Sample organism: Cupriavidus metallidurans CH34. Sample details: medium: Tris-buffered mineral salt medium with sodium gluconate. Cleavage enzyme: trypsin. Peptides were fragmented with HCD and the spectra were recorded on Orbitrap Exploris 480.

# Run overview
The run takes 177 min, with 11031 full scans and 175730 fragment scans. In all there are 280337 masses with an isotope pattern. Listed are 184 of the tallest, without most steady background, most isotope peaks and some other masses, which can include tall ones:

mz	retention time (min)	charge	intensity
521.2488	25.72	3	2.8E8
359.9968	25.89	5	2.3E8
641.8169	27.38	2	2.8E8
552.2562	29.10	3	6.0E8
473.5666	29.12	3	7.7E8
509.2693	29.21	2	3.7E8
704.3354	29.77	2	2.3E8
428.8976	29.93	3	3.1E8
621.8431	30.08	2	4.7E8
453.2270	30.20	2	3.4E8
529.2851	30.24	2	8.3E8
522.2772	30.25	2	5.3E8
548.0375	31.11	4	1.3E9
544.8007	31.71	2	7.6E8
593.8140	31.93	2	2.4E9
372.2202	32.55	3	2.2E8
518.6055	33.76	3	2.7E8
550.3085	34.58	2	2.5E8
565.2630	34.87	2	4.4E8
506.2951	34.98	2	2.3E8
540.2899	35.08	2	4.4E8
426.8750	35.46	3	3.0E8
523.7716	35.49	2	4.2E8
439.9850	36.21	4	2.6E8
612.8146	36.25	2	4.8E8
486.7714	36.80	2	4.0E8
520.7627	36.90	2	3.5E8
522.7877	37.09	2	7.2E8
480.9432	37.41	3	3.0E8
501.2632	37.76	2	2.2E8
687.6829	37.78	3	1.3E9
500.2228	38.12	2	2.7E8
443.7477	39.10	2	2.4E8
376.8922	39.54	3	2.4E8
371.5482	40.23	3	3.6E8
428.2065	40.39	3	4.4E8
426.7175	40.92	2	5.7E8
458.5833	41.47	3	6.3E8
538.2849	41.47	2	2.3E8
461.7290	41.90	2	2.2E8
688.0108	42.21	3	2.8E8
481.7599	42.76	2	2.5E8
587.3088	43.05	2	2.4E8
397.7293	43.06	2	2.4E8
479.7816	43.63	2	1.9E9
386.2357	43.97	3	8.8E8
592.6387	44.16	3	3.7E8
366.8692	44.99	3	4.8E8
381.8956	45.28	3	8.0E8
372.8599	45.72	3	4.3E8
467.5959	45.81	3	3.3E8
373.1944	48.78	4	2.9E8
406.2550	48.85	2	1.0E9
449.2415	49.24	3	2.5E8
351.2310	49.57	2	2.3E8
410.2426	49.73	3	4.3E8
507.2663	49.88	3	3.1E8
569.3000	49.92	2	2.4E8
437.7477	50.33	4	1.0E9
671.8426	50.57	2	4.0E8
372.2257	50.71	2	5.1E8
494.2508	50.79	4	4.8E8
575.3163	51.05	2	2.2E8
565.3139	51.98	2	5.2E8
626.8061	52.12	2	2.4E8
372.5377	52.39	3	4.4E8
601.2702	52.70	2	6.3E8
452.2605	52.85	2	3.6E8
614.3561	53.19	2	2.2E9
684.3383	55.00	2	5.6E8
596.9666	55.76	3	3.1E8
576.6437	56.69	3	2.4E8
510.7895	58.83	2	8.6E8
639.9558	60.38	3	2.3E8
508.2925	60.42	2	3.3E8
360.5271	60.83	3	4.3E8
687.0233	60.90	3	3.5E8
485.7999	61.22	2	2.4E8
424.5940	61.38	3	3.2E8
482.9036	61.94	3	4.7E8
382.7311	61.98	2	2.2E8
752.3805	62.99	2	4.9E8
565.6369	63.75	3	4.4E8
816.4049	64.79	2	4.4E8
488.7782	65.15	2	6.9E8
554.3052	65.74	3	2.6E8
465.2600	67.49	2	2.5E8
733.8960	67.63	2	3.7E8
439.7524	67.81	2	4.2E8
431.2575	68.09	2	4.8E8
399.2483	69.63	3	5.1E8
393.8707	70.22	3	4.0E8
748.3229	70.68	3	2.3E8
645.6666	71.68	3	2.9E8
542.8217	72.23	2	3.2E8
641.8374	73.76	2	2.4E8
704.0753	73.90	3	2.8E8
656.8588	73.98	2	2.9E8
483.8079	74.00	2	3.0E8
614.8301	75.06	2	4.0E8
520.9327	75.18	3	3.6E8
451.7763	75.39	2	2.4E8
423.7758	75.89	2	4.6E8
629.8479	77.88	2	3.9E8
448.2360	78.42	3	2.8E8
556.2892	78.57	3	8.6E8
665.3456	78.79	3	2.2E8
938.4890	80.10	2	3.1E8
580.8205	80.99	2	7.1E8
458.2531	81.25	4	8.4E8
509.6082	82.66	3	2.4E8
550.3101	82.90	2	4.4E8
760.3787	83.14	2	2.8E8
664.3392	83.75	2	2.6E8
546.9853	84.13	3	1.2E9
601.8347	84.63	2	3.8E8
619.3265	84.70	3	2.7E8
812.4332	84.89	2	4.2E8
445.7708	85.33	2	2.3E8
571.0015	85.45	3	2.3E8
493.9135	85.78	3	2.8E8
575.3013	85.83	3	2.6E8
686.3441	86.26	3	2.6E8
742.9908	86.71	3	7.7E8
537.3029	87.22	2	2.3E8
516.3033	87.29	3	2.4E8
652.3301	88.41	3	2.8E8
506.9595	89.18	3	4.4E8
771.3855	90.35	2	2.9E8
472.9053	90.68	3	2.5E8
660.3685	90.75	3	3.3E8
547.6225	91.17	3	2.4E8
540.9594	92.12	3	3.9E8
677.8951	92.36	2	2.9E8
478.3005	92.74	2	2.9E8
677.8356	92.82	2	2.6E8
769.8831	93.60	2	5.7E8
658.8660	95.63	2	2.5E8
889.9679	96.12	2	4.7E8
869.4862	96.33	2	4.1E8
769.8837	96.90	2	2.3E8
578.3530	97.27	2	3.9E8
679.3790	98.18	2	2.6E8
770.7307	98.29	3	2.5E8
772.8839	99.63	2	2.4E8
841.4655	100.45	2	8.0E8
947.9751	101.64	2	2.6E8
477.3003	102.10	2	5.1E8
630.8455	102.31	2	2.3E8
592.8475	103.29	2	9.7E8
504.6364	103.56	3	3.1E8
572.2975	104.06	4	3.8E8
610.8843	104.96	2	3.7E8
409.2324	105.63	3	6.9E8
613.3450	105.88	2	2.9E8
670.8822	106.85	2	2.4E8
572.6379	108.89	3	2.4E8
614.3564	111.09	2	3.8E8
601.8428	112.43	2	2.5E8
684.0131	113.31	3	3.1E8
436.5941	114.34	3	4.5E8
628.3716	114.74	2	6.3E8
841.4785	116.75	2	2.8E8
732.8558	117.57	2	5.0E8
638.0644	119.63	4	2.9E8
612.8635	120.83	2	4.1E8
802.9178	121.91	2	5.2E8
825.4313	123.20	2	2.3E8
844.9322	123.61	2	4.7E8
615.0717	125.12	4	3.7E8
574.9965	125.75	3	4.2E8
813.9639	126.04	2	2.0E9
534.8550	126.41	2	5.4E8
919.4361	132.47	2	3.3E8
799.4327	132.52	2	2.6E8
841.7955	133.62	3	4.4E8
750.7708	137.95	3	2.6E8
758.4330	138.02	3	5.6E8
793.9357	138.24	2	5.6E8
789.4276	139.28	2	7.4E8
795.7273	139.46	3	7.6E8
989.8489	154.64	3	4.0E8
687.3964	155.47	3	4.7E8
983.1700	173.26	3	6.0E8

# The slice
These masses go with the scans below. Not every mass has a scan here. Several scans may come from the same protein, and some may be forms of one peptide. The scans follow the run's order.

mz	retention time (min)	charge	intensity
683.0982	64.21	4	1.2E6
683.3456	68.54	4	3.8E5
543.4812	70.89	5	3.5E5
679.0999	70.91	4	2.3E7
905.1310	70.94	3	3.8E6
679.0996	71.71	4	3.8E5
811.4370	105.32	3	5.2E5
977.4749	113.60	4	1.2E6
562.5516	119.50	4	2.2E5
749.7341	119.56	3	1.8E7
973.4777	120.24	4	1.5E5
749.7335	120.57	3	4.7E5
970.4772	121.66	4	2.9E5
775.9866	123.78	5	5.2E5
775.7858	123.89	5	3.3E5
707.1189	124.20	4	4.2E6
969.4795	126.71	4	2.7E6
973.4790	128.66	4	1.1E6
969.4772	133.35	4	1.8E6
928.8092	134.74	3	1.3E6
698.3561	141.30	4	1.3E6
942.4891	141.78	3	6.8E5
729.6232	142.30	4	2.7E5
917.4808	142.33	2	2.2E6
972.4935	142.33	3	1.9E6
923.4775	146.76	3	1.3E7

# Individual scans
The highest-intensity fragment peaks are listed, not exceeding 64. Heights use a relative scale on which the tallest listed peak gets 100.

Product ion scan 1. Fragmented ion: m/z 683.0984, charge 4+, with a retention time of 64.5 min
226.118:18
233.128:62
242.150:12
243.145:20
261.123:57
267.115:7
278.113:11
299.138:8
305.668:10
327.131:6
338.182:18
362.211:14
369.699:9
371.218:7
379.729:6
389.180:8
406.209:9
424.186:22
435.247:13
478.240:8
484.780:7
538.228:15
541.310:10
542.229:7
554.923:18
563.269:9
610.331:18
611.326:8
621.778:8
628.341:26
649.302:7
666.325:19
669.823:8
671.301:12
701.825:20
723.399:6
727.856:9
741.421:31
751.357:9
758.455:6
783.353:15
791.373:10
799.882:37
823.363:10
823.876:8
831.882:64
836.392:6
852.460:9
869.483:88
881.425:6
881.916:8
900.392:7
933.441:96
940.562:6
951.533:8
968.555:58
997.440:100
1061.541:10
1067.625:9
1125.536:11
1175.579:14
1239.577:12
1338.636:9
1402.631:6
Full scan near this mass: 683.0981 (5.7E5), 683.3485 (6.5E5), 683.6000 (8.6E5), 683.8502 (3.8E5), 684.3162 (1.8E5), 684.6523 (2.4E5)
Fragment ions: y2 +YR 338.182; y4 +GM[+15.9949] 542.229; y7 +TQE 900.392; y8 +P 997.440; y9 +K 1125.536; y9²⁺ 563.269; y10 +N 1239.577; y11 +Y 1402.631; y11²⁺ 701.825; y12²⁺ +Y 783.353; y13²⁺ +P 831.882; y13³⁺ 554.923; y14²⁺ +V 881.425; b6 541.310; b7 +S 628.341; b8 +L 741.421; b8²⁺ 371.218; b9 +Q 869.483; b9²⁺ 435.247; b10 +V 968.555; b10²⁺ 484.780; b11 +V 1067.625; y4-CH4SO 478.240; y7-CH4SO 836.392; y8-CH4SO 933.441; y9-CH4SO 1061.541; y10-CH4SO 1175.579; y11-CH4SO 1338.636; y11-CH4SO²⁺ 669.823; y12-CH4SO²⁺ 751.357; y13-CH4SO²⁺ 799.882; y13-NH3²⁺ 823.363; b7-H2O 610.331; b7-H2O²⁺ 305.668; b8-H2O²⁺ 362.211; b9-NH3 852.460; b10-NH3 951.533; a10 940.562; internal PY-CO 233.128; internal LQ 242.150; internal NK 243.145; internal PY 261.123; internal YN 278.113; internal YNK 406.209; internal PYY 424.186; internal PYYN 538.228; internal PYYNK 666.325
Proposed sequence: KVGANASLQVVPYYNKPTQEGM[+15.9949]YR
Est. probability: 99%
From: 4-hydroxy-tetrahydrodipicolinate synthase (dapA, Q1LPH2)

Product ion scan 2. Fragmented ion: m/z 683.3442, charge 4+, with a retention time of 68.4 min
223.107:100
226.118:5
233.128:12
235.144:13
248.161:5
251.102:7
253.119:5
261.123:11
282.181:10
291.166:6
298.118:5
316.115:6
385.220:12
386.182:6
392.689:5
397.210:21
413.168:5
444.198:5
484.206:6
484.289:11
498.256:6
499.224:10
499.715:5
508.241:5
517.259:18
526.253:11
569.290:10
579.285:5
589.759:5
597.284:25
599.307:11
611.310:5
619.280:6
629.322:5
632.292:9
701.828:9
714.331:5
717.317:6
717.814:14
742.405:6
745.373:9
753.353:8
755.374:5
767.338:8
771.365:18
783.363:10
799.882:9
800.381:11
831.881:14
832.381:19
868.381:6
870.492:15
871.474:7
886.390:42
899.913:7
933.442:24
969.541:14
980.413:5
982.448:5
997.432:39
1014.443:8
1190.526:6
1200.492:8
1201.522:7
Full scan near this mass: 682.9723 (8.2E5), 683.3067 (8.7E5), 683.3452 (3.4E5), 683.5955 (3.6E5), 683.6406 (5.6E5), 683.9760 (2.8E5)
Compared with scan 1, the neutral mass is about 0.98 Da heavier. Shared peaks include scan 1's y8, y11²⁺, y12²⁺ and y13²⁺. Shifted by that mass: scan 1's b7 to 629.322, b8 to 742.405, b10 to 969.541.
Fragment ions: y8 997.432; y8²⁺ 499.224; y11²⁺ +YNK 701.828; y12²⁺ +Y 783.363; y13²⁺ +P 831.881; b7 629.322; b8 +L 742.405; b10 +QV 969.541; y8-CH4SO 933.442; y8-NH3 980.413; y13-CH4SO²⁺ 799.882; b7-H2O 611.310; y13-CH4SO²⁺ 13C 800.381; y13²⁺ 13C 832.381
Proposed sequence: KVGAN[+0.9840]ASLQVVPYYNKPTQEGM[+15.9949]YR
Est. probability: 70%
Lower-ranked matches: KVGAN[+0.9840]ASLQVVPYYNKP[+15.9949]TQEGMYR (confidence 5%); none of these (confidence 25%)
From: 4-hydroxy-tetrahydrodipicolinate synthase (dapA, Q1LPH2), if the peptide is right

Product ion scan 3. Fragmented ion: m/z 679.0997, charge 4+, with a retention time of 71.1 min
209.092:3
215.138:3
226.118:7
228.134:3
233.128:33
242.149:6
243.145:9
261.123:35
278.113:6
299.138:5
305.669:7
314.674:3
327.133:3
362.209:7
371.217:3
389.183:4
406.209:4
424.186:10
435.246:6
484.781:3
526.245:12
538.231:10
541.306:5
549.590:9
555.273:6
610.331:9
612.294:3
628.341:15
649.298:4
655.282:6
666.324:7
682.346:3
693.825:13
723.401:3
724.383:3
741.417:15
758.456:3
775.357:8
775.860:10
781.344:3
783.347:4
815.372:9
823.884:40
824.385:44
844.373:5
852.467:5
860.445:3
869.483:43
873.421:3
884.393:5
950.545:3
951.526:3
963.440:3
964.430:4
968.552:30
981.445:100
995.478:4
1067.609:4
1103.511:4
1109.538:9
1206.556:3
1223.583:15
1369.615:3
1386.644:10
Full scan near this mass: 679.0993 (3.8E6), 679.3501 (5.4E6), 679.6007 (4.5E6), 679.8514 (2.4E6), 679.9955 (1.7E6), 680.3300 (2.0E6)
Compared with scan 1, this peptide measures about 15.99 Da lighter. Recurring here: scan 1's b7, b8, b8²⁺, b9, b9²⁺, b10, b10²⁺ and b11. Moved by the same mass, divided by the ion's charge: that scan's y4 to 526.245, y7 to 884.393, y8 to 981.445, y9 to 1109.538, y9²⁺ to 555.273.
Fragment ions: y4 526.245; y5 +E 655.282; y6 +Q 783.347; y7 +T 884.393; y8 +P 981.445; y9 +K 1109.538; y9²⁺ 555.273; y10 +N 1223.583; y10²⁺ 612.294; y11 +Y 1386.644; y11²⁺ 693.825; y12²⁺ +Y 775.357; y13²⁺ +P 823.884; y13³⁺ 549.590; y14²⁺ +V 873.421; b6 541.306; b7 +S 628.341; b7²⁺ 314.674; b8 +L 741.417; b8²⁺ 371.217; b9 +Q 869.483; b9²⁺ 435.246; b10 +V 968.552; b10²⁺ 484.781; b11 +V 1067.609; y8-H2O 963.440; y10-NH3 1206.556; y11-NH3 1369.615; y13-NH3²⁺ 815.372; b7-H2O 610.331; b7-H2O²⁺ 305.669; b8-H2O²⁺ 362.209; b10-H2O 950.545; b10-NH3 951.526; internal QV 228.134; internal PY-CO 233.128; internal LQ 242.149; internal NK 243.145; internal PY 261.123; internal YN 278.113; internal YY-CO 299.138; internal YY 327.133; internal YNK 406.209; internal PYY 424.186; internal PYYN 538.231; internal PYYNK 666.324; y12²⁺ 13C 775.860; y13²⁺ 13C 824.385
Proposed sequence: KVGANASLQVVPYYNKPTQEGMYR
Est. probability: 99%
From: 4-hydroxy-tetrahydrodipicolinate synthase (dapA, Q1LPH2)

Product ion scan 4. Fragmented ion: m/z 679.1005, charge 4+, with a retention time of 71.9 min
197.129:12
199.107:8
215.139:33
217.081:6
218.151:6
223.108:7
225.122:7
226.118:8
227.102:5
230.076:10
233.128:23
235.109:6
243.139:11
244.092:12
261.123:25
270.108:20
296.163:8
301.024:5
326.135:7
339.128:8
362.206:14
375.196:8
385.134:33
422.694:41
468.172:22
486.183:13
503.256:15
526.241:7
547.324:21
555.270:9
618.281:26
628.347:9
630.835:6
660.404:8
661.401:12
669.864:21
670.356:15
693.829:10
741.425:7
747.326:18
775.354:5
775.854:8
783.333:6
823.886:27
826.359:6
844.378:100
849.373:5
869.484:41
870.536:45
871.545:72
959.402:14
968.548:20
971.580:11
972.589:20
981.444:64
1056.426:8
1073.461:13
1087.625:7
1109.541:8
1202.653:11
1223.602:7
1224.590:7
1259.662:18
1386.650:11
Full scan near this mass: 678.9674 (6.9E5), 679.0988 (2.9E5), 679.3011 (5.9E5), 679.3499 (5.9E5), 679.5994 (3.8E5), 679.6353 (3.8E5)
Same precursor as scan 3. Shared peaks include that scan's y8, y9, y9²⁺, y10, y11, y11²⁺, y12²⁺ and y13²⁺.
Fragment ions: y4 526.241; y6 +QE 783.333; y8 +PT 981.444; y9 +K 1109.541; y9²⁺ 555.270; y10 +N 1223.602; y11 +Y 1386.650; y11²⁺ 693.829; y12²⁺ +Y 775.354; y13²⁺ +P 823.886; b7 628.347; b8 +L 741.425; b9 +Q 869.484; b10 +V 968.548; b8-H2O²⁺ 362.206; y12²⁺ 13C 775.854
Proposed sequence: KVGANASLQVVPYYNKPTQEGMYR
Est. probability: 99%
From: 4-hydroxy-tetrahydrodipicolinate synthase (dapA, Q1LPH2)

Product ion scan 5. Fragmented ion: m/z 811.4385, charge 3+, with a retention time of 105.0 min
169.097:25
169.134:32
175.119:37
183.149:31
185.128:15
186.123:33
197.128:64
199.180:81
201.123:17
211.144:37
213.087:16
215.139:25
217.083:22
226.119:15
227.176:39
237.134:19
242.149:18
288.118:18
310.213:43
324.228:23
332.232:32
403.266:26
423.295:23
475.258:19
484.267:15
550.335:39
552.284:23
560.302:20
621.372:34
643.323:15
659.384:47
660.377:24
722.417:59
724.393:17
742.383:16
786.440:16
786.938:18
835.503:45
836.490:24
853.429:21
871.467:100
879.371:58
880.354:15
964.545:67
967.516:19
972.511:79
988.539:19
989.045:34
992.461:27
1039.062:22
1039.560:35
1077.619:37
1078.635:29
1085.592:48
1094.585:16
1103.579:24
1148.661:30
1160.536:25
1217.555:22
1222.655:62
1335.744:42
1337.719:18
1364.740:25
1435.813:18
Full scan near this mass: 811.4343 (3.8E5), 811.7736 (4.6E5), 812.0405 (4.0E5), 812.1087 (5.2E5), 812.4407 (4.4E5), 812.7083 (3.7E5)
Fragment ions: y2 +K[+57.0215]K 332.232; y3 +A 403.266; y4 +F 550.335; y5 +A 621.372; y6 +T 722.417; y7 +L 835.503; y8 +E 964.545; y9 +I 1077.619; y10 +A 1148.661; y12 +SE 1364.740; b2 +VP 197.128; b3 +I 310.213; b4 +I 423.295; b11 967.516; y13-H2O²⁺ 724.393; a2 169.134; internal IAG 242.149; internal SEA 288.118; internal PII 324.228
Proposed sequence: VPIIAGTGGNSTSEAIELTAFAK[+57.0215]K
Est. probability: 60%
Lower-ranked matches: VPIIAGTGGNSTSEAIELTAFAKK[+57.0215] (confidence 15%); none of these (confidence 25%)
From: 4-hydroxy-tetrahydrodipicolinate synthase (dapA, Q1LPH2), if the peptide is right

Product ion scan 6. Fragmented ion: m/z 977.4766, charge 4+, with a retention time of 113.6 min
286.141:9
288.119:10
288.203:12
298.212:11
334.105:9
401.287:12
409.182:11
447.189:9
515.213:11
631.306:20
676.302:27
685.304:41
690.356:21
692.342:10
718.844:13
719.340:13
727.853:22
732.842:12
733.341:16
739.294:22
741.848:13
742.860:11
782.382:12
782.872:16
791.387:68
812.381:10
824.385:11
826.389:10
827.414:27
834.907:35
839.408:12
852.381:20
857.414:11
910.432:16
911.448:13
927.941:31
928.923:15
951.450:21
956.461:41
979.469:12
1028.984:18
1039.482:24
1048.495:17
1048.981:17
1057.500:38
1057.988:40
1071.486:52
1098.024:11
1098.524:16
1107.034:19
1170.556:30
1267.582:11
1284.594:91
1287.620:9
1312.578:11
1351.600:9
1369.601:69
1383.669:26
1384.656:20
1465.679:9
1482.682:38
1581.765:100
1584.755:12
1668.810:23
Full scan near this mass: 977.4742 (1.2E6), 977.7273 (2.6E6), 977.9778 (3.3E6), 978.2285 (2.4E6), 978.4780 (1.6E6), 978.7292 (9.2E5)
Fragment ions: y2 +IR 288.203; y3 +L 401.287; y5 +C[+57.0215]E 690.356; y6 +H 827.414; y7 +E 956.461; y8 +D 1071.486; y9 +V 1170.556; y10 +N 1284.594; y11 +V 1383.669; y11²⁺ 692.342; y12²⁺ +T 742.860; y14 +SP 1668.810; y14²⁺ 834.907; y16²⁺ +GE 927.941; y18²⁺ +TT 1028.984; y19²⁺ +G 1057.500; y20²⁺ +V 1107.034; b3 +ALI 298.212; b5 +DW[+31.9898] 631.306; b7 +HA 839.408; b8 +A 910.432; b9 +E 1039.482; b12 +GTD 1312.578; b13 +G 1369.601; b13²⁺ 685.304; b14 +I 1482.682; b14²⁺ 741.848; b15 +V 1581.765; b15²⁺ 791.387; y10-NH3 1267.582; y13-NH3²⁺ 782.872; y14-NH3²⁺ 826.389; y19-H2O²⁺ 1048.495; y19-NH3²⁺ 1048.981; y20-H2O²⁺ 1098.024; y20-NH3²⁺ 1098.524; b13-H2O 1351.600; b13-H2O²⁺ 676.302; b14-H2O²⁺ 732.842; b15-H2O²⁺ 782.382; internal DGI 286.141; internal EGT 288.119; internal DW[+31.9898] 334.105; internal HAAE 409.182; internal IDW[+31.9898] 447.189; b14-H2O²⁺ 13C 733.341
Proposed sequence: ALIDW[+31.9898]HAAEGTDGIVIVGTTGESPTVNVDEHC[+57.0215]ELIR
Est. probability: 85%
Lower-ranked matches: none of these (confidence 15%)
From: 4-hydroxy-tetrahydrodipicolinate synthase (dapA, Q1LPH2)

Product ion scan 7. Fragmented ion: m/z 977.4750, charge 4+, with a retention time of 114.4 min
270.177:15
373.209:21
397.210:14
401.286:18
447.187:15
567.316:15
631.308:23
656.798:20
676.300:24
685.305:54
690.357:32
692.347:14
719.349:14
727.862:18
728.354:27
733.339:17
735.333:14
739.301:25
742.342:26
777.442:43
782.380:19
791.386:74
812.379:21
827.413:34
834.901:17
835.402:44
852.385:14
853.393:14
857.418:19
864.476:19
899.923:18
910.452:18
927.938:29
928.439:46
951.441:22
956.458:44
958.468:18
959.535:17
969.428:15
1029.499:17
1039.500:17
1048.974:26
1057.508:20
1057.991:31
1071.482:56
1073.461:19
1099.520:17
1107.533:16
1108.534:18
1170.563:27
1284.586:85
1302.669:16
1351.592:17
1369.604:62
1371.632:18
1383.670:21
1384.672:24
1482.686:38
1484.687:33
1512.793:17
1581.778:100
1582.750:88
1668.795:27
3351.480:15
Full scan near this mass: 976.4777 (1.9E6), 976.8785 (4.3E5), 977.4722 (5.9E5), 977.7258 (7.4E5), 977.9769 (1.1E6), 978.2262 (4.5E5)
The same precursor as scan 6. Recurring here: that scan's y9, y10, y11, y11²⁺, y14, y14²⁺, y16²⁺ and y19²⁺.
Fragment ions: y3 +LIR 401.286; y5 +C[+57.0215]E 690.357; y6 +H 827.413; y7 +E 956.458; y8 +D 1071.482; y9 +V 1170.563; y10 +N 1284.586; y11 +V 1383.670; y11²⁺ 692.347; y12 +T 1484.687; y14 +SP 1668.795; y14²⁺ 834.901; y16²⁺ +GE 927.938; y19²⁺ +GTT 1057.508; b5 631.308; b8 +HAA 910.452; b9 +E 1039.500; b12²⁺ +GTD 656.798; b13 +G 1369.604; b13²⁺ 685.305; b14 +I 1482.686; b15 +V 1581.778; b15²⁺ 791.386; y19-NH3²⁺ 1048.974; b13-H2O 1351.592; b13-H2O²⁺ 676.300; b15-H2O²⁺ 782.380; internal IDW[+31.9898] 447.187; y16²⁺ 13C 928.439; y11 13C 1384.672
Proposed sequence: ALIDW[+31.9898]HAAEGTDGIVIVGTTGESPTVNVDEHC[+57.0215]ELIR
Est. probability: 80%
Lower-ranked matches: none of these (confidence 20%)
From: 4-hydroxy-tetrahydrodipicolinate synthase (dapA, Q1LPH2), if the peptide is right

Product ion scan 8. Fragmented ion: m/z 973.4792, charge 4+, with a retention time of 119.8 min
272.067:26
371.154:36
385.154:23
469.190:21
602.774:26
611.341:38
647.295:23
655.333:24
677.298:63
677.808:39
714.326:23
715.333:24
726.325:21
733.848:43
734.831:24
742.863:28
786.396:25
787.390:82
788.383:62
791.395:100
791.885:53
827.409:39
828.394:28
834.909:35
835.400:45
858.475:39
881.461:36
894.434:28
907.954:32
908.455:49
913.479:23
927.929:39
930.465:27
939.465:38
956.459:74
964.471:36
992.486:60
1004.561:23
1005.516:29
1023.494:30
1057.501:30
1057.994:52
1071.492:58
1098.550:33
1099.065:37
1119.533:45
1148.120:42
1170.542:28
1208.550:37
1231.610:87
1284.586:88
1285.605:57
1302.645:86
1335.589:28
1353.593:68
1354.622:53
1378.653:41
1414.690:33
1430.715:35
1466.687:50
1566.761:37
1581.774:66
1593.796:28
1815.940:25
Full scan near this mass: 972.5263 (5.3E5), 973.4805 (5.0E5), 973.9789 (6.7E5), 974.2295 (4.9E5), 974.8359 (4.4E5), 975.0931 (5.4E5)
Fragment ions: y6 827.409; y7 +E 956.459; y8 +D 1071.492; y9 +V 1170.542; y10 +N 1284.586; y12²⁺ +TV 742.863; y13 +P 1581.774; y13²⁺ 791.395; y14²⁺ +S 834.909; y16²⁺ +GE 927.929; y19²⁺ +GTT 1057.501; b8 894.434; b9 +E 1023.494; b13 1353.593; b13²⁺ 677.298; b14 +I 1466.687; b14²⁺ 733.848; b13-H2O 1335.589; internal GESP 371.154
Proposed sequence: ALIDW[+15.9949]HAAEGTDGIVIVGTTGESPTVNVDEHC[+57.0215]ELIR
Est. probability: 30%
Lower-ranked matches: none of these (confidence 70%)
From: 4-hydroxy-tetrahydrodipicolinate synthase (dapA, Q1LPH2), if the peptide is right

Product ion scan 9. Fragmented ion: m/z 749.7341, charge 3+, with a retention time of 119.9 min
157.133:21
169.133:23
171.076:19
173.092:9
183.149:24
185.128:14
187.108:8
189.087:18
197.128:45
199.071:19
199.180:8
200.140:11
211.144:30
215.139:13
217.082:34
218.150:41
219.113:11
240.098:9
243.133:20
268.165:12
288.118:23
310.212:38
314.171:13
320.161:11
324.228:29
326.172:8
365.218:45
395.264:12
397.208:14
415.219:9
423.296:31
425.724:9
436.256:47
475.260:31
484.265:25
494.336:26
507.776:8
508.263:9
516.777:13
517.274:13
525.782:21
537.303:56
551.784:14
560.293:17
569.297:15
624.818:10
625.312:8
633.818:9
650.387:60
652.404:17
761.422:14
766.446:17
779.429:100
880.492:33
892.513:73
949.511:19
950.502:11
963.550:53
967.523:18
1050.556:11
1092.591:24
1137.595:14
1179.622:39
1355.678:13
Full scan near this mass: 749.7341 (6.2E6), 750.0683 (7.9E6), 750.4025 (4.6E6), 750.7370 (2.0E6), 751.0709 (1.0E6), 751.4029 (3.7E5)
Fragment ions: y2 +AK 218.150; y3 +F 365.218; y4 +A 436.256; y5 +T 537.303; y6 +L 650.387; y7 +E 779.429; y8 +I 892.513; y9 +A 963.550; y10 +E 1092.591; y11 +S 1179.622; b2 +VP 197.128; b3 +I 310.212; b4 +I 423.296; b5 +A 494.336; b7 +GT 652.404; b9 +GG 766.446; b10 +N 880.492; b11 +S 967.523; b15 1355.678; y2-H2O 200.140; y7-H2O 761.422; b11-H2O 949.511; b11-NH3 950.502; b12-H2O 1050.556; b13-H2O 1137.595; a2 169.133; internal IA-CO 157.133; internal ST-H2O 171.076; internal TA 173.092; internal PI-CO 183.149; internal IA 185.128; internal ST 189.087; internal SE-H2O 199.071; internal PI 211.144; internal LT 215.139; internal SE 217.082; internal AF 219.113; internal IE 243.133; internal SEA 288.118; internal EAI 314.171; internal TAF 320.161; internal PII 324.228; internal PIIA 395.264; internal ELTA 415.219
Proposed sequence: VPIIAGTGGNSTSEAIELTAFAK
Est. probability: 95%
From: 4-hydroxy-tetrahydrodipicolinate synthase (dapA, Q1LPH2)

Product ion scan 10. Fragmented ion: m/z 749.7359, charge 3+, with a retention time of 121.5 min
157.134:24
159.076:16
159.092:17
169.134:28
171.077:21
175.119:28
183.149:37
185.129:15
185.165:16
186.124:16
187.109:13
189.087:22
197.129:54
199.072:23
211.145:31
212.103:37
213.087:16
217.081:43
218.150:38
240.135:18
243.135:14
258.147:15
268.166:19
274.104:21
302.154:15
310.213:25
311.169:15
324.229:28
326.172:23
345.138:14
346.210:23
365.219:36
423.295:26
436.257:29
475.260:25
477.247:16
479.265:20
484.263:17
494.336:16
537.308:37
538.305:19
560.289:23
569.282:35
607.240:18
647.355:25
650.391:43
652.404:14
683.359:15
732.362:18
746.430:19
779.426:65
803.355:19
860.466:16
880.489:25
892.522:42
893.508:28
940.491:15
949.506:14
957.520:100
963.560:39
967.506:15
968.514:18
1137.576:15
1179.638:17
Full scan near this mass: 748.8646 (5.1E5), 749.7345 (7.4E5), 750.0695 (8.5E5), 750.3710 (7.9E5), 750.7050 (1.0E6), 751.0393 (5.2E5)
Same precursor as scan 9, but 2 min later. Recurring here: scan 9's y3, y4, y5, y6, y7, y8, y9 and y11.
Fragment ions: y2 +AK 218.150; y3 +F 365.219; y4 +A 436.257; y5 +T 537.308; y6 +L 650.391; y7 +E 779.426; y8 +I 892.522; y9 +A 963.560; y11 +SE 1179.638; b2 +VP 197.129; b3 +I 310.213; b4 +I 423.295; b5 +A 494.336; b7 +GT 652.404; b10 +GGN 880.489; b11 +S 967.506; y14-H2O²⁺ 732.362; b11-H2O 949.506; b13-H2O 1137.576; a2 169.134; internal PII 324.229; b11 13C 968.514
Proposed sequence: VPIIAGTGGNSTSEAIELTAFAK
Est. probability: 99%
From: 4-hydroxy-tetrahydrodipicolinate synthase (dapA, Q1LPH2)

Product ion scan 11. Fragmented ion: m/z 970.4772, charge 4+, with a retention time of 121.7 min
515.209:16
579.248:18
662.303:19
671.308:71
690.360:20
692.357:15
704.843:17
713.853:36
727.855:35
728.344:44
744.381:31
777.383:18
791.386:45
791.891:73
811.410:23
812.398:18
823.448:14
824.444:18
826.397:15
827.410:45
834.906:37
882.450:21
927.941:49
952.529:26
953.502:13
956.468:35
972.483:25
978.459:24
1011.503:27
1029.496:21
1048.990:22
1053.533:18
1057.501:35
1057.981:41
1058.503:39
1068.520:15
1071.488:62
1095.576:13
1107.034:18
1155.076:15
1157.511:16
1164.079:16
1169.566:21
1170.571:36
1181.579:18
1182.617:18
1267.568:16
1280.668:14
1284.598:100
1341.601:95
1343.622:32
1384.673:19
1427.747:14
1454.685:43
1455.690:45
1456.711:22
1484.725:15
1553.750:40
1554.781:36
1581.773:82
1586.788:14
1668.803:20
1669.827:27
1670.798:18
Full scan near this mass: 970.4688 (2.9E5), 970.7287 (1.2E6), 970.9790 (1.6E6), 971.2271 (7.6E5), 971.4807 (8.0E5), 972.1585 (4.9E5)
Against scan 6, the neutral mass is about 28.00 Da lighter. Shared peaks include that scan's y7, y8, y9, y14, y14²⁺, y16²⁺, y19²⁺ and y20²⁺. Shifted by that mass: that scan's b7 to 811.410, b8 to 882.450, b9 to 1011.503, b12 to 1284.598, b13 to 1341.601.
Fragment ions: y5 690.360; y6 +H 827.410; y7 +E 956.468; y8 +D 1071.488; y9 +V 1170.571; y12 +TVN 1484.725; y13 +P 1581.773; y13²⁺ 791.386; y14 +S 1668.803; y14²⁺ 834.906; y16²⁺ +GE 927.941; y17²⁺ +T 978.459; y19²⁺ +GT 1057.501; y20²⁺ +V 1107.034; b7 811.410; b8 +A 882.450; b9 +E 1011.503; b10 +G 1068.520; b11 +T 1169.566; b12 +D 1284.598; b13 +G 1341.601; b13²⁺ 671.308; b14 +I 1454.685; b14²⁺ 727.855; b15 +V 1553.750; b15²⁺ 777.383; y10-NH3 1267.568; y14-NH3²⁺ 826.397; y19-NH3²⁺ 1048.990; y21-NH3²⁺ 1155.076; b13-H2O²⁺ 662.303; b19-H2O²⁺ 953.502; b31-NH3²⁺ 1586.788; y13²⁺ 13C 791.891; b14 13C 1455.690
Proposed sequence: ALIDW[+3.9949]HAAEGTDGIVIVGTTGESPTVNVDEHC[+57.0215]ELIR
Est. probability: 80%
Lower-ranked matches: none of these (confidence 20%)
From: 4-hydroxy-tetrahydrodipicolinate synthase (dapA, Q1LPH2), if the peptide is right

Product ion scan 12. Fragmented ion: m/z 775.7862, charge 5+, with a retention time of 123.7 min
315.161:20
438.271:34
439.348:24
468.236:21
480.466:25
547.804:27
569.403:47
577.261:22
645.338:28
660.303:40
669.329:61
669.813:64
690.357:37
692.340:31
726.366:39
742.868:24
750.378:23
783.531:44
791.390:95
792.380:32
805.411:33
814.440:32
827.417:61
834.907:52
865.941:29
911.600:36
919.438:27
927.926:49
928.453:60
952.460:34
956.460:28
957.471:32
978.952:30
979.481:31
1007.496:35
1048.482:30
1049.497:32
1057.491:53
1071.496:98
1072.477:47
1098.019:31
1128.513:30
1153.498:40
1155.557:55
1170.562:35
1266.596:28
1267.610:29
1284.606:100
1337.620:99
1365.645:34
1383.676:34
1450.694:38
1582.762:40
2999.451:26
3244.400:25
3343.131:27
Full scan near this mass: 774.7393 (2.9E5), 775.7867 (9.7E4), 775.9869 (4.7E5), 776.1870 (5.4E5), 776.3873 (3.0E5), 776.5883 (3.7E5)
Against scan 6, this peptide measures about 31.98 Da lighter. Shared peaks include scan 6's y9, y10, y11, y11²⁺, y12²⁺, y14²⁺, y16²⁺ and y19²⁺. Moved by the same mass: that scan's b9 to 1007.496, b13 to 1337.620, b14 to 1450.694.
Fragment ions: y5 690.357; y6 +H 827.417; y7 +E 956.460; y8 +D 1071.496; y9 +V 1170.562; y10 +N 1284.606; y11 +V 1383.676; y11²⁺ 692.340; y12²⁺ +T 742.868; y13²⁺ +P 791.390; y14²⁺ +S 834.907; y16²⁺ +GE 927.926; y19²⁺ +GTT 1057.491; b9 1007.496; b13 1337.620; b14 +I 1450.694; y9-NH3²⁺ 577.261; y10-H2O 1266.596; y11-H2O 1365.645; y16-NH3²⁺ 919.438; y19-H2O²⁺ 1048.482; y20-H2O²⁺ 1098.019; b13-H2O²⁺ 660.303; y7 13C 957.471; y10-H2O 13C 1267.610
Proposed sequence: ALIDWHAAEGTDGIVIVGTTGESPTVNVDEHC[+57.0215]ELIR
Est. probability: 90%
From: 4-hydroxy-tetrahydrodipicolinate synthase (dapA, Q1LPH2)

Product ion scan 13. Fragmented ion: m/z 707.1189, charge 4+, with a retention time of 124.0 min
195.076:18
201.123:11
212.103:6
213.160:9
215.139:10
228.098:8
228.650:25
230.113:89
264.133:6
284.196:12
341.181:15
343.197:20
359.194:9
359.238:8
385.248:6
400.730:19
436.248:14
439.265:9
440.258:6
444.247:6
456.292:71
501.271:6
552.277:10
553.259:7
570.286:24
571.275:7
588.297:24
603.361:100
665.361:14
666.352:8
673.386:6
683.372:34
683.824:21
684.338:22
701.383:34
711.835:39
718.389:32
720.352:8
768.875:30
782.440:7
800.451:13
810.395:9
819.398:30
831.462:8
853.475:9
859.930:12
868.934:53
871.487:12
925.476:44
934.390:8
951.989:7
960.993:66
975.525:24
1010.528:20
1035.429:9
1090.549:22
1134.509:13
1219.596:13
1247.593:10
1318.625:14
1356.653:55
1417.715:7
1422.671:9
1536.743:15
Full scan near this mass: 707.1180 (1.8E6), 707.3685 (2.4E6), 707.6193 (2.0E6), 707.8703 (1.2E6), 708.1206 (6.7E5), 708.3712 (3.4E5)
Fragment ions: nothing assigned
Proposed sequence: unknown

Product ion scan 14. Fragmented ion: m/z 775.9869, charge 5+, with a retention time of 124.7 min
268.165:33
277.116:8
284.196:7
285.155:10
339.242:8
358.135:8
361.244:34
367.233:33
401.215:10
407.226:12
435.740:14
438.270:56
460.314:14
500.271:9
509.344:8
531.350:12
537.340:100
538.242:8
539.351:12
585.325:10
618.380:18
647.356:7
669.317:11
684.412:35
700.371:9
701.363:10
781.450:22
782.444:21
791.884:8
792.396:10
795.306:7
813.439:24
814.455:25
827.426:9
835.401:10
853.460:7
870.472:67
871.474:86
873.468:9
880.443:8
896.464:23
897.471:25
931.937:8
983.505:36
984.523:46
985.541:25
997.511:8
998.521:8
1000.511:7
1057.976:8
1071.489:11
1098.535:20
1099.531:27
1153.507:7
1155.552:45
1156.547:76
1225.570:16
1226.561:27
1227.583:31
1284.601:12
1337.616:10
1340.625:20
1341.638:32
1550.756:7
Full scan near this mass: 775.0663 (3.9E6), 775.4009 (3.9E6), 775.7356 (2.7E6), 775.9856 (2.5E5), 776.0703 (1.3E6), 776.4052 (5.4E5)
Fragment ions: y6 827.426; y8 +DE 1071.489; y10 +NV 1284.601; b13 1337.616; b13²⁺ 669.317; y20-NH3²⁺ 1098.535
Proposed sequence: ALIDWHAAEGTDGIVIVGTTGESPTVNVDEHC[+57.0215]ELIR picked at isotope +1
Est. probability: 20%
Lower-ranked matches: ALIDWHAAEGTDGIVIVGTTGESPTVN[+0.9840]VDEHC[+57.0215]ELIR (confidence 5%); none of these (confidence 75%)
From: 4-hydroxy-tetrahydrodipicolinate synthase (dapA, Q1LPH2), if the peptide is right

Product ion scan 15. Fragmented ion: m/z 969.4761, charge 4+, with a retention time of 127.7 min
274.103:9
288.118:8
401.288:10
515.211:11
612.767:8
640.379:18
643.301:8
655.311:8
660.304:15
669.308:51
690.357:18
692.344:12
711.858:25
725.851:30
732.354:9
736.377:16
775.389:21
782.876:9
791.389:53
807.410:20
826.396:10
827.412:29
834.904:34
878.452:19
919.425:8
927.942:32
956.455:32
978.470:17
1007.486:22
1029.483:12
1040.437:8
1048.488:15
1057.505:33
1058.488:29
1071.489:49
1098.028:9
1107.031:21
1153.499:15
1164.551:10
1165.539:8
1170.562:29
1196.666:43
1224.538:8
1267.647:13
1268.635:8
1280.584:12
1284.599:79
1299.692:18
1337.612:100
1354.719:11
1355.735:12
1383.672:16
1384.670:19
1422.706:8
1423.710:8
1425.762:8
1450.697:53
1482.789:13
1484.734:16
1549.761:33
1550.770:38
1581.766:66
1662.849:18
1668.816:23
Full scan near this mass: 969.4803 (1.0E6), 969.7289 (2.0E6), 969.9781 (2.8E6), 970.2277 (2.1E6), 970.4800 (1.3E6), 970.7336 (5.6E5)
Same neutral mass as scan 12, in a different charge state, but 4 min later. Shared peaks include scan 12's y9, y10, y11, y11²⁺, y13²⁺, y14²⁺, y16²⁺ and y19²⁺.
Fragment ions: y3 +LIR 401.288; y5 +C[+57.0215]E 690.357; y6 +H 827.412; y7 +E 956.455; y8 +D 1071.489; y9 +V 1170.562; y10 +N 1284.599; y11 +V 1383.672; y11²⁺ 692.344; y12 +T 1484.734; y13 +P 1581.766; y13²⁺ 791.389; y14 +S 1668.816; y14²⁺ 834.904; y16²⁺ +GE 927.942; y17²⁺ +T 978.470; y19²⁺ +GT 1057.505; y20²⁺ +V 1107.031; y35³⁺ 1268.635; b6 736.377; b7 +A 807.410; b8 +A 878.452; b9 +E 1007.486; b12 +GTD 1280.584; b13 +G 1337.612; b13²⁺ 669.308; b14 +I 1450.697; b14²⁺ 725.851; b15 +V 1549.761; b15²⁺ 775.389; b16 +I 1662.849; y13-NH3²⁺ 782.876; y14-NH3²⁺ 826.396; y16-NH3²⁺ 919.425; y19-H2O²⁺ 1048.488; y20-H2O²⁺ 1098.028; b13-H2O²⁺ 660.304; a14 1422.706; internal GTD 274.103; internal EGT 288.118; y11 13C 1384.670; a14 13C 1423.710; b15 13C 1550.770
Proposed sequence: ALIDWHAAEGTDGIVIVGTTGESPTVNVDEHC[+57.0215]ELIR
Est. probability: 99%
From: 4-hydroxy-tetrahydrodipicolinate synthase (dapA, Q1LPH2)

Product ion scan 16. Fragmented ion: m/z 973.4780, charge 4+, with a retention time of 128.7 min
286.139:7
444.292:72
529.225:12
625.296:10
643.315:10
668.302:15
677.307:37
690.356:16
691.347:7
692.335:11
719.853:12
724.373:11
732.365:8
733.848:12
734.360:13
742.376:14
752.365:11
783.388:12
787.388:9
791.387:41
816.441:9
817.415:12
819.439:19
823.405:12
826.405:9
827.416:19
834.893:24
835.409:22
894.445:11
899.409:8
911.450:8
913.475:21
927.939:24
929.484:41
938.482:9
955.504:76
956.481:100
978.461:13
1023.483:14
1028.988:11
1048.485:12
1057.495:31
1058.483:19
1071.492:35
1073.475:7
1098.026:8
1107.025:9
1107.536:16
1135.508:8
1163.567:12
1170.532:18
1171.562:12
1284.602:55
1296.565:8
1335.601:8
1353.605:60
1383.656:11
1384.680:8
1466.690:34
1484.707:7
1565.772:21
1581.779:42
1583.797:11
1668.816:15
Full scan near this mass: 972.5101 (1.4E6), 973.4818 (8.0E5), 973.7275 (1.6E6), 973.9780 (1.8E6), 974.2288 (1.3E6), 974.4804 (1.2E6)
Against scan 12, this peptide measures about 15.99 Da heavier. Shared peaks include scan 12's y8, y10, y11, y11²⁺, y13²⁺, y14²⁺, y16²⁺ and y19²⁺. Shifted by that mass: that scan's b9 to 1023.483, b13 to 1353.605, b14 to 1466.690.
Fragment ions: y5 690.356; y6 +H 827.416; y7 +E 956.481; y8 +D 1071.492; y10 +NV 1284.602; y11 +V 1383.656; y11²⁺ 692.335; y12 +T 1484.707; y13 +P 1581.779; y13²⁺ 791.387; y14 +S 1668.816; y14²⁺ 834.893; y15²⁺ +E 899.409; y16²⁺ +G 927.939; y17²⁺ +T 978.461; y18²⁺ +T 1028.988; y19²⁺ +G 1057.495; y20²⁺ +V 1107.025; y21²⁺ +I 1163.567; b6 752.365; b7 +A 823.405; b8 +A 894.445; b9 +E 1023.483; b12 +GTD 1296.565; b13 +G 1353.605; b13²⁺ 677.307; b14 +I 1466.690; b14²⁺ 733.848; b15 +V 1565.772; b15²⁺ 783.388; y14-NH3²⁺ 826.405; y19-H2O²⁺ 1048.485; y20-H2O²⁺ 1098.026; b6-H2O 734.360; b13-H2O 1335.601; b13-H2O²⁺ 668.302; a6 724.373; internal DGI 286.139; y20²⁺ 13C 1107.536
Proposed sequence: ALIDW[+15.9949]HAAEGTDGIVIVGTTGESPTVNVDEHC[+57.0215]ELIR
Est. probability: 65%
Lower-ranked matches: ALIDWH[+15.9949]AAEGTDGIVIVGTTGESPTVNVDEHC[+57.0215]ELIR (confidence 5%); none of these (confidence 30%)
From: 4-hydroxy-tetrahydrodipicolinate synthase (dapA, Q1LPH2), if the peptide is right

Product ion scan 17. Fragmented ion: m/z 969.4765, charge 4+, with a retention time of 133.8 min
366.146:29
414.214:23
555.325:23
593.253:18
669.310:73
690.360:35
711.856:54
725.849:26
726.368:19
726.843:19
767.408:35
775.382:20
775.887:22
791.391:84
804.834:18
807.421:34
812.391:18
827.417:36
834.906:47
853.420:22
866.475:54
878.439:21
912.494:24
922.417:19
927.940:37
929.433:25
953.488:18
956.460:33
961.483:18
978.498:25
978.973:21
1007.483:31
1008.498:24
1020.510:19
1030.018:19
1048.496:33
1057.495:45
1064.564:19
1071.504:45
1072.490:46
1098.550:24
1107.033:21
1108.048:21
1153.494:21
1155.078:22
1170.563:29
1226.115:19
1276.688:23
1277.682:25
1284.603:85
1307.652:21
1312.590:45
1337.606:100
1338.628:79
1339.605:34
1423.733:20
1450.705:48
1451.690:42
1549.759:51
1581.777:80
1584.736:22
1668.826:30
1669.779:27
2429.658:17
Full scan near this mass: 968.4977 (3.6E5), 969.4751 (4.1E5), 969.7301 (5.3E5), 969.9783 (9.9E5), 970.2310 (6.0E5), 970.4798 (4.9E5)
The same precursor as scan 15, but 6 min later. The peaks in common include that scan's y10, y13, y13²⁺, y14, y14²⁺, y16²⁺, y19²⁺ and y20²⁺.
Fragment ions: y5 690.360; y6 +H 827.417; y6²⁺ 414.214; y7 +E 956.460; y8 +D 1071.504; y9 +V 1170.563; y10 +N 1284.603; y13 +PTV 1581.777; y13²⁺ 791.391; y14 +S 1668.826; y14²⁺ 834.906; y16²⁺ +GE 927.940; y19²⁺ +GTT 1057.495; y20²⁺ +V 1107.033; b7 807.421; b8 +A 878.439; b9 +E 1007.483; b13 1337.606; b13²⁺ 669.310; b14 +I 1450.705; b14²⁺ 725.849; b15 +V 1549.759; b15²⁺ 775.382; y19-H2O²⁺ 1048.496; y21-NH3²⁺ 1155.078; b29-NH3²⁺ 1451.690; b31-NH3²⁺ 1584.736; b15²⁺ 13C 775.887
Proposed sequence: ALIDWHAAEGTDGIVIVGTTGESPTVNVDEHC[+57.0215]ELIR
Est. probability: 90%
From: 4-hydroxy-tetrahydrodipicolinate synthase (dapA, Q1LPH2)

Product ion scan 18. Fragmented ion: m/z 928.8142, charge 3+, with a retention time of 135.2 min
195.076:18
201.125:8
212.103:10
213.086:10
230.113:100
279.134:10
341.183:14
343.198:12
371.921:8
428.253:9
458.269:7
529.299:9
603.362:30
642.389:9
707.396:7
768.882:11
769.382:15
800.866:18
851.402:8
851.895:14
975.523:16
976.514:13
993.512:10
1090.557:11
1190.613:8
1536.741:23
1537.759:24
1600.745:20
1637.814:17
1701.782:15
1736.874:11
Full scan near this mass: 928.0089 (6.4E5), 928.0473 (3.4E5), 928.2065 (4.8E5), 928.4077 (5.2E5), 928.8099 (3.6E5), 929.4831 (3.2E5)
Fragment ions: y5 603.362; y9 975.523; y10 +D 1090.557; y14 1600.745; y14²⁺ 800.866; y15 +T 1701.782; y15²⁺ 851.402; b2 +TQ 230.113; b3 +I 343.198; y14-CH4SO 1536.741; b2-H2O 212.103; b2-NH3 213.086; internal SI 201.125
Proposed sequence: TQITGSIVAIVTPM[+15.9949]HEDGSLDFPALR
Est. probability: 90%
From: 4-hydroxy-tetrahydrodipicolinate synthase (dapA, Q1LPH2)

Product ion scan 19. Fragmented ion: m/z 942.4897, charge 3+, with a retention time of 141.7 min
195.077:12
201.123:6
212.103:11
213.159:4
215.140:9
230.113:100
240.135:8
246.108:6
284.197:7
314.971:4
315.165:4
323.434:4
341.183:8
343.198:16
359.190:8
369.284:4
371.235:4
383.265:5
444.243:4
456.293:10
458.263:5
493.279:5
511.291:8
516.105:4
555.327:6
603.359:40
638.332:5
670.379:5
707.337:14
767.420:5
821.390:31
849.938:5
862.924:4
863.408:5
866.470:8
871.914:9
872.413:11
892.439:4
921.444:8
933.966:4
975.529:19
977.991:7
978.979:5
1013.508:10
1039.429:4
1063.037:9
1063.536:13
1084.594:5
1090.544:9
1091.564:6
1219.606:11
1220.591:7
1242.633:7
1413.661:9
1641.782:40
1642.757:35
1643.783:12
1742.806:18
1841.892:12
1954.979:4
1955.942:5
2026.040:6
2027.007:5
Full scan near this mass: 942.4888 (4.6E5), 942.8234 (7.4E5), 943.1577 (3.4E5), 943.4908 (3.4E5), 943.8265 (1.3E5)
Compared with scan 18, the neutral mass is about 41.03 Da heavier. Shared peaks include that scan's b2, b3, y5, y9 and y10. Moved by the same mass, divided by the ion's charge: that scan's y14 to 1641.782, y14²⁺ to 821.390, y15 to 1742.806, y15²⁺ to 871.914.
Fragment ions: y4 456.293; y5 +F 603.359; y9 975.529; y10 +D 1090.544; y11 +E 1219.606; y12 +H[+57.0215] 1413.661; y12²⁺ 707.337; y14 +PM 1641.782; y14²⁺ 821.390; y15 +T 1742.806; y15²⁺ 871.914; y16 +V 1841.892; y16²⁺ 921.444; y17 +I 1954.979; y17²⁺ 977.991; y18 +A 2026.040; y18²⁺ 1013.508; y19²⁺ +V 1063.037; b2 +TQ 230.113; b3 +I 343.198; b4 +T 444.243; y15-NH3²⁺ 863.408; b2-H2O 212.103; internal SI 201.123; internal IV 213.159; internal IT 215.140; internal TGS 246.108; internal IVA 284.197; internal ITGS 359.190; internal VAIV 383.265; y15²⁺ 13C 872.413; y19²⁺ 13C 1063.536
Proposed sequence: TQITGSIVAIVTPMH[+57.0215]EDGSLDFPALR
Est. probability: 90%
From: 4-hydroxy-tetrahydrodipicolinate synthase (dapA, Q1LPH2)

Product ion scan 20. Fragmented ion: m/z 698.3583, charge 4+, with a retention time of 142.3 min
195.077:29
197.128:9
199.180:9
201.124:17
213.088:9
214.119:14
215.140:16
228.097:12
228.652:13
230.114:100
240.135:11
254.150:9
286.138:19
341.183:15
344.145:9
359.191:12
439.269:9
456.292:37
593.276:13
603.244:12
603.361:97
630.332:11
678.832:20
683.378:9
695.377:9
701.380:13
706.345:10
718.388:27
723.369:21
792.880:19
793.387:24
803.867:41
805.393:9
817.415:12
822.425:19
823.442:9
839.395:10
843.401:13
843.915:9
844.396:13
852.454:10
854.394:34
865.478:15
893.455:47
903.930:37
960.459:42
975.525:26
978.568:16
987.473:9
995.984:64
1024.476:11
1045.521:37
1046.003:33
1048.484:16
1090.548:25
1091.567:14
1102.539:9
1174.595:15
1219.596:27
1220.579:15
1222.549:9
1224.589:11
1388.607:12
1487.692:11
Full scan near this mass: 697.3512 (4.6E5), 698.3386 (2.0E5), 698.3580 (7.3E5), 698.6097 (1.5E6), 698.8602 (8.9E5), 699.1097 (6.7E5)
Fragment ions: nothing assigned
Proposed sequence: none found

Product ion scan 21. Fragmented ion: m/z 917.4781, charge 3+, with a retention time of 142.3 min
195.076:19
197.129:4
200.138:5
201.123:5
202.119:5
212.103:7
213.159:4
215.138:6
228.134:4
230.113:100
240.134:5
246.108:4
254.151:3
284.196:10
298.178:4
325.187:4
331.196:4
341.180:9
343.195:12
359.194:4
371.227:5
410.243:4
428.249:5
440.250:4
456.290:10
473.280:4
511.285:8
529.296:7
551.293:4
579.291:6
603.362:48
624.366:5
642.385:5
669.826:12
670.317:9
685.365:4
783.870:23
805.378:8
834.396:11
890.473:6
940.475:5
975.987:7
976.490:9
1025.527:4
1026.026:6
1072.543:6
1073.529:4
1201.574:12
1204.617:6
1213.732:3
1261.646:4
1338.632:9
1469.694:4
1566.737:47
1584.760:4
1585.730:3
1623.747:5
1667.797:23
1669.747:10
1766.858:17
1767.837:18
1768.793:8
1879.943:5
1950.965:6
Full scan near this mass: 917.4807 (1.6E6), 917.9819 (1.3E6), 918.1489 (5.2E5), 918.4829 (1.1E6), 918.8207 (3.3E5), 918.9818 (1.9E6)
Fragment ions: y4 456.290; y5 +F 603.362; y10 1072.543; y11 +E 1201.574; y12 +H 1338.632; y12²⁺ 669.826; y13 +M 1469.694; y14 +P 1566.737; y14²⁺ 783.870; y15 +T 1667.797; y15²⁺ 834.396; y16 +V 1766.858; y17 +I 1879.943; y17²⁺ 940.475; y18 +A 1950.965; y18²⁺ 975.987; y19²⁺ +V 1025.527; y23²⁺ 1204.617; b2 +TQ 230.113; b3 +I 343.195; b20²⁺ 1026.026; b2-H2O 212.103; b3-H2O 325.187; a2 202.119; internal IT-H2O 197.129; internal SI 201.123; internal IV 213.159; internal IT 215.138; internal TGS 246.108; internal IVA 284.196; internal VTP 298.178; internal ITGS 359.194; internal SIVA 371.227; y18²⁺ 13C 976.490
Proposed sequence: TQITGSIVAIVTPMHEDGSLD[-18.0106]FPALR
Est. probability: 45%
Lower-ranked matches: TQITGSIVAIVTPMHED[-18.0106]GSLDFPALR (confidence 20%); TQITGSIVAIVTPMHEDGS[-18.0106]LDFPALR (confidence 20%); none of these (confidence 15%)
From: 4-hydroxy-tetrahydrodipicolinate synthase (dapA, Q1LPH2)

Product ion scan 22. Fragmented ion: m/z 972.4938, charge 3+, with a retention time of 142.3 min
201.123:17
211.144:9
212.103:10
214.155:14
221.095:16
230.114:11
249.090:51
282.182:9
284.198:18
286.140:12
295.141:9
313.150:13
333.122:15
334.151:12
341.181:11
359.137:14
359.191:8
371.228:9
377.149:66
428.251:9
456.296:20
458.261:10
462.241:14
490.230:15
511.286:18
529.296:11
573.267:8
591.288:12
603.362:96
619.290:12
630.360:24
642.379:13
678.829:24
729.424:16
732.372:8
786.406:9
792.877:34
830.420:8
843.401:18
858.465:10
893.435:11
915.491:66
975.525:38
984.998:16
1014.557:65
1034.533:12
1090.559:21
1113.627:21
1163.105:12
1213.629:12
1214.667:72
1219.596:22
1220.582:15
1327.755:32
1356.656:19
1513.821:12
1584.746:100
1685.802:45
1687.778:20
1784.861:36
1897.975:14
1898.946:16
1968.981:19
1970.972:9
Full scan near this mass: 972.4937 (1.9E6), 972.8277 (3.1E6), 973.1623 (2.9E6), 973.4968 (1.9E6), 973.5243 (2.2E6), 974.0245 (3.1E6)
Compared with scan 18, the neutral mass is about 131.04 Da heavier. The peaks in common include that scan's y5, y9 and y10.
Fragment ions: y4 456.296; y5 +F 603.362; y9 975.525; y10 +D 1090.559; y11 +E 1219.596; y12 +H 1356.656; y12²⁺ 678.829; y14 +PM 1584.746; y14²⁺ 792.877; y15 +T 1685.802; y15²⁺ 843.401; y16 +V 1784.861; y18 +AI 1968.981; y18²⁺ 984.998; y19²⁺ +V 1034.533; y22²⁺ +GSI 1163.105; y23²⁺ +T 1213.629; b2 +M[+15.9949]T 249.090; b3 +Q 377.149; b4 +I 490.230; b5 +T 591.288; b3-CH4SO 313.150; b3-H2O 359.137; b5-H2O 573.267; a2 221.095; a4 462.241; internal SI 201.123; internal TQ-H2O 212.103; internal TQ 230.114; internal PAL 282.182; internal IVA 284.198; internal ITGS 359.191; internal SIVA 371.228
Proposed sequence: M[+15.9949]TQITGSIVAIVTPMHEDGSLDFPALR
Est. probability: 99%
From: 4-hydroxy-tetrahydrodipicolinate synthase (dapA, Q1LPH2)

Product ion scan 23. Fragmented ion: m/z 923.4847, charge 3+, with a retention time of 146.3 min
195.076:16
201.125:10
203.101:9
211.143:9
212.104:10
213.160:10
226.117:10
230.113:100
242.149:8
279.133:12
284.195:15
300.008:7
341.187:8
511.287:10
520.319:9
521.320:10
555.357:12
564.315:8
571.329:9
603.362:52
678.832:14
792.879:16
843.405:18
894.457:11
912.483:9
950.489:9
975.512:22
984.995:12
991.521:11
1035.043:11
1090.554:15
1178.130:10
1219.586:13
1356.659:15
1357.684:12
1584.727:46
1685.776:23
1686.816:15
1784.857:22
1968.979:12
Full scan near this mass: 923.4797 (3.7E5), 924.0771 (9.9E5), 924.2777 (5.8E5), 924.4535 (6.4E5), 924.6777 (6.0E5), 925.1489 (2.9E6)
Compared with scan 19, the neutral mass is about 57.02 Da lighter. The peaks in common include that scan's b2, y5, y9, y10 and y11. Shifted by that mass, divided by the ion's charge: that scan's y12 to 1356.659, y12²⁺ to 678.832, y14²⁺ to 792.879, y15 to 1685.776, y15²⁺ to 843.405.
Fragment ions: y5 603.362; y9 975.512; y10 +D 1090.554; y11 +E 1219.586; y12 +H 1356.659; y12²⁺ 678.832; y14 +PM 1584.727; y14²⁺ 792.879; y15 +T 1685.776; y15²⁺ 843.405; y16 +V 1784.857; y18 +AI 1968.979; y18²⁺ 984.995; b2 +TQ 230.113; b2-H2O 212.104; internal SI 201.125; internal IV 213.160; internal QI 242.149; internal IVA 284.195
Proposed sequence: TQITGSIVAIVTPMHEDGSLDFPALR
Est. probability: 90%
From: 4-hydroxy-tetrahydrodipicolinate synthase (dapA, Q1LPH2)

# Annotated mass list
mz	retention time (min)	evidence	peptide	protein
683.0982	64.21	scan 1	KVGANASLQVVPYYNKPTQEGM[+15.9949]YR	dapA
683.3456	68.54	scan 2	KVGAN[+0.9840]ASLQVVPYYNKPTQEGM[+15.9949]YR (uncertain)	dapA, if the peptide is right
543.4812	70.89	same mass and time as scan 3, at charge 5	KVGANASLQVVPYYNKPTQEGMYR	dapA
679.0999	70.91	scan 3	KVGANASLQVVPYYNKPTQEGMYR	dapA
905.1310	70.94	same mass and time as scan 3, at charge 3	KVGANASLQVVPYYNKPTQEGMYR	dapA
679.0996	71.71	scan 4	KVGANASLQVVPYYNKPTQEGMYR	dapA
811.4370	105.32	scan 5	VPIIAGTGGNSTSEAIELTAFAK[+57.0215]K (uncertain)	dapA, if the peptide is right
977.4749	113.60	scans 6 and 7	ALIDW[+31.9898]HAAEGTDGIVIVGTTGESPTVNVDEHC[+57.0215]ELIR	dapA
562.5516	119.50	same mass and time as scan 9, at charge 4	VPIIAGTGGNSTSEAIELTAFAK	dapA
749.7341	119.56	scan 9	VPIIAGTGGNSTSEAIELTAFAK	dapA
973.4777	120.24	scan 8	ALIDW[+15.9949]HAAEGTDGIVIVGTTGESPTVNVDEHC[+57.0215]ELIR (only a guess)	dapA, if the peptide is right
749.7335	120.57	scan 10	VPIIAGTGGNSTSEAIELTAFAK	dapA
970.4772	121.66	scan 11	ALIDW[+3.9949]HAAEGTDGIVIVGTTGESPTVNVDEHC[+57.0215]ELIR (uncertain)	dapA, if the peptide is right
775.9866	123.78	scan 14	ALIDWHAAEGTDGIVIVGTTGESPTVNVDEHC[+57.0215]ELIR picked at isotope +1 (only a guess)	dapA, if the peptide is right
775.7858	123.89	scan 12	ALIDWHAAEGTDGIVIVGTTGESPTVNVDEHC[+57.0215]ELIR	dapA
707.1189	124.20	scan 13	not assigned	-
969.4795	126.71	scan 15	ALIDWHAAEGTDGIVIVGTTGESPTVNVDEHC[+57.0215]ELIR	dapA
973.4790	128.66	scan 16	ALIDW[+15.9949]HAAEGTDGIVIVGTTGESPTVNVDEHC[+57.0215]ELIR (uncertain)	dapA, if the peptide is right
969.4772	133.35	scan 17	ALIDWHAAEGTDGIVIVGTTGESPTVNVDEHC[+57.0215]ELIR	dapA
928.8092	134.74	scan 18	TQITGSIVAIVTPM[+15.9949]HEDGSLDFPALR	dapA
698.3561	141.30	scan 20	not assigned	-
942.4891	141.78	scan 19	TQITGSIVAIVTPMH[+57.0215]EDGSLDFPALR	dapA
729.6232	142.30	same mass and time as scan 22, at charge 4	M[+15.9949]TQITGSIVAIVTPMHEDGSLDFPALR	dapA
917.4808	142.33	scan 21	TQITGSIVAIVTPMHEDGSLD[-18.0106]FPALR (site uncertain)	dapA
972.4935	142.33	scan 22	M[+15.9949]TQITGSIVAIVTPMHEDGSLDFPALR	dapA
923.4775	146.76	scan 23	TQITGSIVAIVTPMHEDGSLDFPALR	dapA

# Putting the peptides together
- Scans 1, 3, 4, 6, 9, 10, 12, 15, 17, 18, 19, 21, 22 and 23: 5 peptides of 4-hydroxy-tetrahydrodipicolinate synthase (dapA, Q1LPH2). These scans cover residues 1-63 and 73-119 of its 294 residues. Scans 2, 5, 7, 8, 11, 14 and 16 may belong here too.